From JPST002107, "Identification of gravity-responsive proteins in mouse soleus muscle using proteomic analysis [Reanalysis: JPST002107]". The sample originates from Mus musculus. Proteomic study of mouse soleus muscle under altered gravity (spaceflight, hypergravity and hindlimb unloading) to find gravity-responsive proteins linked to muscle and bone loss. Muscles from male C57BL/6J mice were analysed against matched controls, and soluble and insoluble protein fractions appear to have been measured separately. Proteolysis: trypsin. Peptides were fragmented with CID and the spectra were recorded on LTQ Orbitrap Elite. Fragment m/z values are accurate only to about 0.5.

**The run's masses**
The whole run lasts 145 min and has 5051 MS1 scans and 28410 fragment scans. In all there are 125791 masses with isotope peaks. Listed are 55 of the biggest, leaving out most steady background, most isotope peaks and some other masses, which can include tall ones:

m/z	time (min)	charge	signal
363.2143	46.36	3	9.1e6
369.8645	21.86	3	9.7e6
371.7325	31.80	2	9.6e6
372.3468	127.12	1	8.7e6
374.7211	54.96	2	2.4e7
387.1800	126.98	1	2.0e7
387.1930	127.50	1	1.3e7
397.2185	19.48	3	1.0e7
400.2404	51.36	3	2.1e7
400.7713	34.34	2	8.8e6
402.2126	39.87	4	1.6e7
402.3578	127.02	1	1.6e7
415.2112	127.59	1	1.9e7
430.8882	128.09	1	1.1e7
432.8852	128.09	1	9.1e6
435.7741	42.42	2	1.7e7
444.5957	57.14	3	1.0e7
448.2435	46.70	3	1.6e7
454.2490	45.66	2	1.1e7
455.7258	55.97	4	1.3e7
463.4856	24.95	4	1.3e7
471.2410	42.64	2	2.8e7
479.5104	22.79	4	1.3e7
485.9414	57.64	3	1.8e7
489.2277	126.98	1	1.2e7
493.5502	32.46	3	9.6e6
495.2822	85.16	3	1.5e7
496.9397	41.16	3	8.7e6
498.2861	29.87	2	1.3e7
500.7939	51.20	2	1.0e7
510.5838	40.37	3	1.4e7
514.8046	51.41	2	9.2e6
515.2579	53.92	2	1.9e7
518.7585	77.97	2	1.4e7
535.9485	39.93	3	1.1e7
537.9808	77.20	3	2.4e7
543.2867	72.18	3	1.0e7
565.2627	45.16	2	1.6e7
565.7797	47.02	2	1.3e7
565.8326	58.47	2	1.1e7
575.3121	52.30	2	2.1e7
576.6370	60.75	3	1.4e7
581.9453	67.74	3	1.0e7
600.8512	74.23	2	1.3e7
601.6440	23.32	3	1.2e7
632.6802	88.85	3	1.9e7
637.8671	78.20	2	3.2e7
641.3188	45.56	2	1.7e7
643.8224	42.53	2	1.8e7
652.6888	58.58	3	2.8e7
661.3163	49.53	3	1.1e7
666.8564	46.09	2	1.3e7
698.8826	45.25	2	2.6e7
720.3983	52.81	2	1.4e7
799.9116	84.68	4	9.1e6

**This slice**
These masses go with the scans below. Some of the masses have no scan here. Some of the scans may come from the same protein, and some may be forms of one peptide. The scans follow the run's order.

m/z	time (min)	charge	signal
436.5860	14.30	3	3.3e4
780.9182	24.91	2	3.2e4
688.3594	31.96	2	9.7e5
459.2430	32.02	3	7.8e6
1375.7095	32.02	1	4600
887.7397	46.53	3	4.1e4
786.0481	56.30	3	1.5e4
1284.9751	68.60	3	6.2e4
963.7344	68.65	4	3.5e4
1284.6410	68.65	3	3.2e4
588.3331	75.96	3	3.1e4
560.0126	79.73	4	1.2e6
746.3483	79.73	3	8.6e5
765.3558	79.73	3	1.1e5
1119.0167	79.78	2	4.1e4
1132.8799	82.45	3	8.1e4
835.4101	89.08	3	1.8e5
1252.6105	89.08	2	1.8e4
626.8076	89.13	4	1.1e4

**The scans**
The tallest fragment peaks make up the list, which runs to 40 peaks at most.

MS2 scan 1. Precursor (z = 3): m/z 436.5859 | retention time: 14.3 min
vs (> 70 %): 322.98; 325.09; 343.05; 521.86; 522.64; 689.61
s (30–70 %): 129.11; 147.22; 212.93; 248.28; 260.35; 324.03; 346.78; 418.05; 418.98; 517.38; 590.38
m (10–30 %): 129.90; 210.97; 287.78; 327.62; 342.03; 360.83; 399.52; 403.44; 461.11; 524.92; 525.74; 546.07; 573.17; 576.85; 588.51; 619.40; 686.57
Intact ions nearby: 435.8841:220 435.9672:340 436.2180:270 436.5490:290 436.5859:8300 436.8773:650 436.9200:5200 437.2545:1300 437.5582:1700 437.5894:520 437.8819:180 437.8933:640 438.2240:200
Top hit: HKPK(+57.02)ATAEQLK, 0.25 or (+57.02)-HKPKATAEQLK, 0.25 or HK(+57.02)PKATAEQLK, 0.10 or H(+57.02)KPKATAEQLK, 0.10 or none of these, 0.30
Positional isomers that this scan does not fully resolve.
Source protein: Albumin (Alb, P07724), if the peptide is right
Peak assignments for the leading candidate: {"147.22": "y1", "248.28": "b2-18", "260.35": "y2", "360.83": "b6^2", "461.11": "b8^2", "517.38": "y4", "521.86": "y9^2", "524.92": "b9^2", "588.51": "y5", "619.40": "b5", "689.61": "y6"}

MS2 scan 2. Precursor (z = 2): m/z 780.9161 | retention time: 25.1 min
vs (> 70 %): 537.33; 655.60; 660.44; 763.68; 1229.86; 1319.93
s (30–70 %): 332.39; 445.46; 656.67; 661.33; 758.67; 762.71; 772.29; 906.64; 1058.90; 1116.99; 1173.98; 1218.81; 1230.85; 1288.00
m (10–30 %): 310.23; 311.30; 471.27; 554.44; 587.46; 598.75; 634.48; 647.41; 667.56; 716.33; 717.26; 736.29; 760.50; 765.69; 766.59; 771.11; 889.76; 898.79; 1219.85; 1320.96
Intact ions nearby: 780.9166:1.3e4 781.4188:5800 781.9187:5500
Top hit: LQTC(+57.02)C(+57.02)DKPLLK(+57.02)K, 0.70 or none of these, 0.30
Source protein: Albumin (Alb, P07724), if the peptide is right
Peak assignments: {"332.39": "y2", "445.46": "y3", "655.60": "y5", "656.67": "y5 13C", "660.44": "y10^2", "760.50": "b6-18", "772.29": "prec-18^2", "889.76": "b7-17", "898.79": "y7", "906.64": "b7", "1058.90": "y8", "1116.99": "b9", "1218.81": "y9", "1219.85": "y9 13C", "1229.86": "b10", "1230.85": "b10 13C", "1319.93": "y10", "1320.96": "y10 13C"}

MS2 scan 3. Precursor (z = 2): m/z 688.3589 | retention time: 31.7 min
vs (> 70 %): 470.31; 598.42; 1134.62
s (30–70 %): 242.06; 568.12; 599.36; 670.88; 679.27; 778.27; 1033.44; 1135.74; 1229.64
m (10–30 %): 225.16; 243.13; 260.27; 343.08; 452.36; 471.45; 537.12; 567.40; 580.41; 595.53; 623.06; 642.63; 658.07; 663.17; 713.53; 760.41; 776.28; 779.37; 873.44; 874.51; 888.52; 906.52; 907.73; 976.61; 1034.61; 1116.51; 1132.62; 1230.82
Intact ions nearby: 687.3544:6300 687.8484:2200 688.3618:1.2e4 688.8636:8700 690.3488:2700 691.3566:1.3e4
Top hit: LQTC(+57.02)C(+57.02)DKPLLK, 0.99
Source protein: Albumin (Alb, P07724)
Peak assignments: {"225.16": "b2-17", "242.06": "b2", "260.27": "y2", "343.08": "b3", "452.36": "y4-18", "470.31": "y4", "471.45": "y4 13C", "568.12": "y9^2", "598.42": "y5", "599.36": "y5 13C", "663.17": "b5", "679.27": "prec-18^2", "713.53": "y6", "760.41": "b6-18", "778.27": "b6", "779.37": "b6 13C", "873.44": "y7", "874.51": "y7 13C", "906.52": "b7", "1033.44": "y8", "1034.61": "y8 13C", "1116.51": "b9", "1134.62": "y9", "1135.74": "y9 13C", "1229.64": "b10", "1230.82": "b10 13C"}

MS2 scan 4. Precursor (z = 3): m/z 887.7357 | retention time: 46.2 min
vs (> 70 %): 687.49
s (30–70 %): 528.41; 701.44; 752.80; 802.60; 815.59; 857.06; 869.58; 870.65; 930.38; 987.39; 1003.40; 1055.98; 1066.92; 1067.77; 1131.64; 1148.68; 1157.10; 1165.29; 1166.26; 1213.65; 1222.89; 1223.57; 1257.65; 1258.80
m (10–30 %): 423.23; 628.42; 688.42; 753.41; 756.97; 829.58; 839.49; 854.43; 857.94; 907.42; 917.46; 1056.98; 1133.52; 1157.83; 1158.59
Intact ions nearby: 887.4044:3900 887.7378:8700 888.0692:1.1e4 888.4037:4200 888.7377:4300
Top hit: VNK(+58.01)EC(+57.02)C(+57.02)HGDLLEC(+57.02)ADDRAELAK, 0.35 or none of these, 0.65
Source protein: Albumin (Alb, P07724), if the peptide is right
Peak assignments: {"687.49": "y6", "688.42": "y6 13C", "752.80": "y13^2", "802.60": "y7", "815.59": "b20^3", "839.49": "b21^3", "907.42": "y16^2", "917.46": "y8", "930.38": "b15^2", "987.39": "y17^2", "1066.92": "y18^2", "1131.64": "y19^2", "1148.68": "y10", "1158.59": "b9", "1166.26": "b19^2", "1222.89": "b20^2"}

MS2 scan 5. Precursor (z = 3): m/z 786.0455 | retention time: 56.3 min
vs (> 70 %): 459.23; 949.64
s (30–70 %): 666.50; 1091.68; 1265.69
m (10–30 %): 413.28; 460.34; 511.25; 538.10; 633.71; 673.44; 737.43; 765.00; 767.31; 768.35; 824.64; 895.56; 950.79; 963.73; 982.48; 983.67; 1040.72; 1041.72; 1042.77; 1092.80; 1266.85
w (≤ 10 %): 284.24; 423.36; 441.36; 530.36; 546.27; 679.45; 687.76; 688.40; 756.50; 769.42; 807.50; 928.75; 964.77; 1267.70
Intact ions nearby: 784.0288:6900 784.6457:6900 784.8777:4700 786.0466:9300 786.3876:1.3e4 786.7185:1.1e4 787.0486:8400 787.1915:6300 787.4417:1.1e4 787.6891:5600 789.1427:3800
Top hit: (+57.02)-DIKHDPSLQPWSASYDPGSAK, 0.20 or DIKH(+57.02)DPSLQPWSASYDPGSAK, 0.05 or DIK(+57.02)HDPSLQPWSASYDPGSAK, 0.05 or none of these, 0.70
Positional isomers that this scan does not fully resolve.
Source protein: Carbonic anhydrase 3 (Ca3, P16015), if the peptide is right
Peak assignments for the leading candidate: {"441.36": "y5-18", "459.23": "y5 or b11^3", "546.27": "b9^2", "633.71": "y12^2 or b16^3", "666.50": "b5", "737.43": "y7", "767.31": "b13^2", "807.50": "y8-17", "824.64": "y8", "895.56": "y9", "949.64": "b16^2", "982.48": "y10", "983.67": "y10 13C", "1091.68": "b9", "1265.69": "y12", "1266.85": "y12 13C"}

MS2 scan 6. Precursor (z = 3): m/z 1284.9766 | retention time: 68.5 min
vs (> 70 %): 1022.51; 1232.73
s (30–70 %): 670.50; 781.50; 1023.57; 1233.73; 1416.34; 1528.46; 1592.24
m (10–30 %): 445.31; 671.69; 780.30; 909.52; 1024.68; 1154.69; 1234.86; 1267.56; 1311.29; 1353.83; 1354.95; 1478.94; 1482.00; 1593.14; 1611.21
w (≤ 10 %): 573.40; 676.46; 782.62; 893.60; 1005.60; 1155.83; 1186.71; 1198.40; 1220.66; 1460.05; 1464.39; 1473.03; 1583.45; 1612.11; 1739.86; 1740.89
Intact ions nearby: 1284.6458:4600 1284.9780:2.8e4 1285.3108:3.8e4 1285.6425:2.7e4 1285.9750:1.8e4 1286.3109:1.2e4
Top hit: KGSPDQPQALPLPEQAQEQAQ(+0.98)EQAQEQVQPKPLES, 0.30 or KGSPDQPQALPLPEQAQEQ(+0.98)AQEQAQEQVQPKPLES, 0.15 or KGSPDQPQALPLPEQAQEQAQEQ(+0.98)AQEQVQPKPLES, 0.10 or KGSPDQPQALPLPEQ(+0.98)AQEQAQEQAQEQVQPKPLES, 0.10 or none of these, 0.35
Positional isomers that this scan does not fully resolve.
Source protein: Apolipoprotein A-IV (Apoa4, P06728), if the peptide is right
Peak assignments for the leading candidate: {"445.31": "y4", "573.40": "y5", "670.50": "y6", "671.69": "y6 13C", "781.50": "y7-17", "782.62": "y7-17 13C", "893.60": "b17^2", "909.52": "b9", "1005.60": "b10-17", "1022.51": "b10 or b19^2", "1154.69": "y10", "1155.83": "y10 13C", "1186.71": "b22^2", "1198.40": "y21^2", "1232.73": "b12", "1233.73": "b12 13C", "1311.29": "y23^2", "1353.83": "y12", "1416.34": "y25^2", "1473.03": "y26^2", "1478.94": "b27^2", "1482.00": "y13", "1528.46": "b28^2", "1583.45": "b29-18^2", "1592.24": "b29^2", "1739.86": "y15", "1740.89": "y15 13C"}

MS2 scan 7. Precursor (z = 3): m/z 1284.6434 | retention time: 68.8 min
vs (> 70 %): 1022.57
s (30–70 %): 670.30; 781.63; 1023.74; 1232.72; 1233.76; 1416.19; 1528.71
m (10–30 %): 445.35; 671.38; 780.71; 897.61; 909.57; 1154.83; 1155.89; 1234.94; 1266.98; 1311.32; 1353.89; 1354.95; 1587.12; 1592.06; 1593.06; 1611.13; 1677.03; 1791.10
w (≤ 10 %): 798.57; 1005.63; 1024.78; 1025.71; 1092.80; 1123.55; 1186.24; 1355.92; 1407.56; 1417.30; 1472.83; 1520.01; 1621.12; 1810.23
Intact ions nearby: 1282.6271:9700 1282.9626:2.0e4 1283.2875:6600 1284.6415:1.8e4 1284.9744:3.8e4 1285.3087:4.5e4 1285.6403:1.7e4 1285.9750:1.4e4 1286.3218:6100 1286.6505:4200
Top hit: KGSPDQPQALPLPEQAQEQAQEQAQEQVQPKPLES, 0.90
Source protein: Apolipoprotein A-IV (Apoa4, P06728)
Peak assignments: {"445.35": "y4", "670.30": "y6", "671.38": "y6 13C", "798.57": "y7", "897.61": "y8", "909.57": "b9", "1005.63": "b10-17", "1025.71": "y9", "1154.83": "y10", "1155.89": "y10 13C", "1186.24": "b22^2", "1232.72": "b12", "1233.76": "b12 13C", "1353.89": "y12", "1354.95": "y12 13C", "1416.19": "y25^2", "1587.12": "b15", "1592.06": "b29^2", "1611.13": "y14"}

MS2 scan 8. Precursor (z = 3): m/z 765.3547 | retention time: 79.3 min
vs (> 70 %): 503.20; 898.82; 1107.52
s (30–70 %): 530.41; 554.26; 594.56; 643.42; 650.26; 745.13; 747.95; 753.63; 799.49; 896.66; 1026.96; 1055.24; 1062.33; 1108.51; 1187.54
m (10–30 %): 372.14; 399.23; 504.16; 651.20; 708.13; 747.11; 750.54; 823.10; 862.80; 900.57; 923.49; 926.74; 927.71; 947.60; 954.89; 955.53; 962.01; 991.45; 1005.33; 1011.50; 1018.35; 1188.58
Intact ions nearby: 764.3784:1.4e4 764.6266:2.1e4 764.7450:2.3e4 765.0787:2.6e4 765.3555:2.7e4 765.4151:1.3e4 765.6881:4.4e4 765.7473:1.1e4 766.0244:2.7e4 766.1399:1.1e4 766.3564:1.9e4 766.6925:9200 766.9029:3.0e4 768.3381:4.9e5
Top hit: (+57.02)-GKEAPFTHFDPSC(+57.02)LFPAC(+57.02)R, 0.20 or GKE(+57.02)APFTHFDPSC(+57.02)LFPAC(+57.02)R, 0.10 or GK(+57.02)EAPFTHFDPSC(+57.02)LFPAC(+57.02)R, 0.05 or none of these, 0.65
Positional isomers that this scan does not fully resolve.
Source protein: Carbonic anhydrase 3 (Ca3, P16015), if the peptide is right
Peak assignments for the leading candidate: {"372.14": "b3", "503.20": "y4", "504.16": "y4 13C", "554.26": "y9^2", "594.56": "b10^2", "650.26": "y5", "651.20": "y5 13C", "753.63": "y12^2", "823.10": "b14^2", "896.66": "b15^2", "923.49": "y7", "926.74": "y15^2", "962.01": "y16^2", "1107.52": "y9", "1108.51": "y9 13C", "1187.54": "b10", "1188.58": "b10 13C"}

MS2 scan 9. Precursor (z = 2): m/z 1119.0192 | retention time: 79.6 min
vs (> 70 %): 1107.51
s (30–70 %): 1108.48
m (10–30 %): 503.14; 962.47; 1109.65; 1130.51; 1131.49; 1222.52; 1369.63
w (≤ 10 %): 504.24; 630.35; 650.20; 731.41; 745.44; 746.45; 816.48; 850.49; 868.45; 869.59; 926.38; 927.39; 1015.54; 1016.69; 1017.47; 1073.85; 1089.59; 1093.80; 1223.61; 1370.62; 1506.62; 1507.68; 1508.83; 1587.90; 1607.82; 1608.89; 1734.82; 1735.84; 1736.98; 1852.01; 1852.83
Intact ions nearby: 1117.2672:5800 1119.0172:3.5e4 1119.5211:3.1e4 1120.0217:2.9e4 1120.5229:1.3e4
Top hit: GKEAPFTHFDPSC(+57.02)LFPAC(+57.02)R, 0.90
Source protein: Carbonic anhydrase 3 (Ca3, P16015)
Peak assignments: {"503.14": "y4", "504.24": "y4 13C", "630.35": "b6", "650.20": "y5", "731.41": "b7", "850.49": "b8-18", "868.45": "b8", "869.59": "b8 13C", "926.38": "y15^2", "1015.54": "b9", "1016.69": "b9 13C", "1089.59": "y9-18", "1107.51": "y9", "1108.48": "y9 13C", "1130.51": "b10", "1131.49": "b10 13C", "1222.52": "y10", "1223.61": "y10 13C", "1369.63": "y11", "1370.62": "y11 13C", "1506.62": "y12", "1507.68": "y12 13C", "1587.90": "b14", "1607.82": "y13", "1608.89": "y13 13C", "1734.82": "b15", "1735.84": "b15 13C", "1852.01": "y15"}

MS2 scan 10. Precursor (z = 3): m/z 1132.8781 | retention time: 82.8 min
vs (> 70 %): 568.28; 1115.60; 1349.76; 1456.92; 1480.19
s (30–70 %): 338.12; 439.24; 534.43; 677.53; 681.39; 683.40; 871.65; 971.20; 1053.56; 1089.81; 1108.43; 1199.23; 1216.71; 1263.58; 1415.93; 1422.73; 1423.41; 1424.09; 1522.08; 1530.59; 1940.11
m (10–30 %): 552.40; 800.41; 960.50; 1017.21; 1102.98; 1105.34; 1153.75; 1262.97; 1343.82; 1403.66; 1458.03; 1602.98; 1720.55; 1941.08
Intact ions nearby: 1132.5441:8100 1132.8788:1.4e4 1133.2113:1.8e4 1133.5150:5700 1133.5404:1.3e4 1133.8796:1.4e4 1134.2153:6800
Top hit: SLHTLFGDKLC(+57.02)AIPNLREN(+0.98)YGELADC(+57.02)C(+57.02)TK, 0.60 or SLHTLFGDKLC(+57.02)AIPN(+0.98)LRENYGELADC(+57.02)C(+57.02)TK, 0.25 or none of these, 0.15
Positional isomers that this scan does not fully resolve.
Source protein: Albumin (Alb, P07724)
Peak assignments for the leading candidate: {"338.12": "b3", "439.24": "b4", "534.43": "b5-18", "552.40": "b5", "568.28": "y4", "681.39": "b6-18", "683.40": "y5", "800.41": "y20^3", "871.65": "b8", "960.50": "b17-18^2 or b17-17^2", "971.20": "y16^2", "1053.56": "y9", "1216.71": "y10", "1263.58": "y21^2", "1343.82": "b12", "1349.76": "y23^2", "1423.41": "y24^2", "1456.92": "b13", "1458.03": "b13 13C", "1480.19": "y25^2", "1530.59": "y26^2"}

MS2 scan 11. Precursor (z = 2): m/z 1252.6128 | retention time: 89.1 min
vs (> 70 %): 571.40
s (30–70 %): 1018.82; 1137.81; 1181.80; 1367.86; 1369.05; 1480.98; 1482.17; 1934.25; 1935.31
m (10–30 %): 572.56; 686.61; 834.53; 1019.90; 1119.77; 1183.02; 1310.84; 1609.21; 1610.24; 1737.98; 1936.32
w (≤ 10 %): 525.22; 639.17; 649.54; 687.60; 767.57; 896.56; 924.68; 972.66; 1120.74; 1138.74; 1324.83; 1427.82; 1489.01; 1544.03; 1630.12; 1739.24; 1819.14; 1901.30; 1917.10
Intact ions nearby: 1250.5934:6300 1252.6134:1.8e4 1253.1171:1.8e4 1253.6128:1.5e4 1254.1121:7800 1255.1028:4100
Top hit: TNC(+57.02)DLYEKLGEYGFQN(+0.98)AILVR, 0.98
Source protein: Albumin (Alb, P07724)
Peak assignments: {"571.40": "y5", "572.56": "y5 13C", "686.61": "y6", "687.60": "y6 13C", "767.57": "b6", "896.56": "b7", "1018.82": "y9", "1019.90": "y9 13C", "1119.77": "b9-18", "1137.81": "b9", "1138.74": "b9 13C", "1181.80": "y10", "1310.84": "y11", "1367.86": "y12", "1369.05": "y12 13C", "1480.98": "y13", "1482.17": "y13 13C", "1544.03": "b13", "1609.21": "y14", "1737.98": "y15", "1819.14": "b15", "1901.30": "y16", "1917.10": "b16-17", "1934.25": "b16", "1935.31": "b16 13C"}

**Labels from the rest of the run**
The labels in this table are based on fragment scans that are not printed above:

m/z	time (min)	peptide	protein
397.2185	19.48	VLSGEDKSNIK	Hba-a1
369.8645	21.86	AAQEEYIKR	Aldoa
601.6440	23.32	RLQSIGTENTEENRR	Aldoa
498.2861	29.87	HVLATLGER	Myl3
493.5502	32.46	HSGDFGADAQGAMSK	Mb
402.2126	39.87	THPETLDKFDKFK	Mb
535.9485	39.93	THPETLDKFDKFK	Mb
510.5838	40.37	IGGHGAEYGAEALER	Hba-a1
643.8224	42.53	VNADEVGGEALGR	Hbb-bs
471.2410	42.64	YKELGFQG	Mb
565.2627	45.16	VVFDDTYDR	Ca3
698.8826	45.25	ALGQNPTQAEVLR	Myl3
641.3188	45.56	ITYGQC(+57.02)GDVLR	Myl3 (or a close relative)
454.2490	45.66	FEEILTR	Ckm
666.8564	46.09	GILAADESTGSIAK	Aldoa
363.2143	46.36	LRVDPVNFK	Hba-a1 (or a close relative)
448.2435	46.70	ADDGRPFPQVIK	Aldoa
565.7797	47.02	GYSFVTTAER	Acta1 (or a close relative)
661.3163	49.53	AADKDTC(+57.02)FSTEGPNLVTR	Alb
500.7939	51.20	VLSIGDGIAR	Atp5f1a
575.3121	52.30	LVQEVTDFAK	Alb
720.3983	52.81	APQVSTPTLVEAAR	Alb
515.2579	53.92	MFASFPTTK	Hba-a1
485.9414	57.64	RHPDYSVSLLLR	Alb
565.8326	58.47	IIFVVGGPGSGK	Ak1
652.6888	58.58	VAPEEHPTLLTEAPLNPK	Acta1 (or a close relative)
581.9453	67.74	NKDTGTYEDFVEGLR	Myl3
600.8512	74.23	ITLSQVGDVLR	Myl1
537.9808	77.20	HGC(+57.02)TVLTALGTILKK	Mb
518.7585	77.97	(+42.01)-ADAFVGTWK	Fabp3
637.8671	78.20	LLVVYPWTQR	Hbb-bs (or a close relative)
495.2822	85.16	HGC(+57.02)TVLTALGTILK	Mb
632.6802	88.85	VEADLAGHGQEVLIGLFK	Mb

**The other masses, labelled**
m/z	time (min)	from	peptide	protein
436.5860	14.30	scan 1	HKPK(+57.02)ATAEQLK (only a guess)	Alb, if the peptide is right
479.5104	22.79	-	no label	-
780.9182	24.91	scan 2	LQTC(+57.02)C(+57.02)DKPLLK(+57.02)K (uncertain)	Alb, if the peptide is right
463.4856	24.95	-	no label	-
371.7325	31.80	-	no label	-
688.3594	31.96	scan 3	LQTC(+57.02)C(+57.02)DKPLLK	Alb
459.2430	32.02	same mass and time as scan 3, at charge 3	LQTC(+57.02)C(+57.02)DKPLLK	Alb
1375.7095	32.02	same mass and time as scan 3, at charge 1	LQTC(+57.02)C(+57.02)DKPLLK	Alb
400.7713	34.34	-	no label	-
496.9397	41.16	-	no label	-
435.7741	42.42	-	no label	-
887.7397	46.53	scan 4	VNK(+58.01)EC(+57.02)C(+57.02)HGDLLEC(+57.02)ADDRAELAK (only a guess)	Alb, if the peptide is right
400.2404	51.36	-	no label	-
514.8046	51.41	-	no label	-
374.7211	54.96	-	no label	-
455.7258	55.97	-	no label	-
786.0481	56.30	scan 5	(+57.02)-DIKHDPSLQPWSASYDPGSAK (only a guess)	Ca3, if the peptide is right
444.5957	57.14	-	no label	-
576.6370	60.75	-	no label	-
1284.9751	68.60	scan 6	KGSPDQPQALPLPEQAQEQAQ(+0.98)EQAQEQVQPKPLES (only a guess)	Apoa4, if the peptide is right
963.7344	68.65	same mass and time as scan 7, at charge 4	KGSPDQPQALPLPEQAQEQAQEQAQEQVQPKPLES	Apoa4
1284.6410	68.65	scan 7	KGSPDQPQALPLPEQAQEQAQEQAQEQVQPKPLES	Apoa4
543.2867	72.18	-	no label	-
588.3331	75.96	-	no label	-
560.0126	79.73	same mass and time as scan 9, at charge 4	GKEAPFTHFDPSC(+57.02)LFPAC(+57.02)R	Ca3
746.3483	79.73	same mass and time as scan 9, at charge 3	GKEAPFTHFDPSC(+57.02)LFPAC(+57.02)R	Ca3
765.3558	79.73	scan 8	(+57.02)-GKEAPFTHFDPSC(+57.02)LFPAC(+57.02)R (only a guess)	Ca3, if the peptide is right
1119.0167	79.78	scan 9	GKEAPFTHFDPSC(+57.02)LFPAC(+57.02)R	Ca3
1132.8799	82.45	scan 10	SLHTLFGDKLC(+57.02)AIPNLREN(+0.98)YGELADC(+57.02)C(+57.02)TK (site uncertain)	Alb
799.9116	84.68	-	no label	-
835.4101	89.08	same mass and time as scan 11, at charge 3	TNC(+57.02)DLYEKLGEYGFQN(+0.98)AILVR	Alb
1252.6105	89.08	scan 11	TNC(+57.02)DLYEKLGEYGFQN(+0.98)AILVR	Alb
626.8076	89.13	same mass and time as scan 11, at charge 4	TNC(+57.02)DLYEKLGEYGFQN(+0.98)AILVR	Alb
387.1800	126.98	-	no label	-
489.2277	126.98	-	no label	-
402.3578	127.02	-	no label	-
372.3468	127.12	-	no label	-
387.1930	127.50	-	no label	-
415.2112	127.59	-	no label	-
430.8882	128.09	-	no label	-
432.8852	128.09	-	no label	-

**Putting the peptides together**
- Scans 3, 10 and 11: 3 peptides of Albumin (Alb, P07724). These scans cover residues 89-117, 299-309 and 414-434 of its 608 residues. Scans 1, 2 and 4 may belong here too.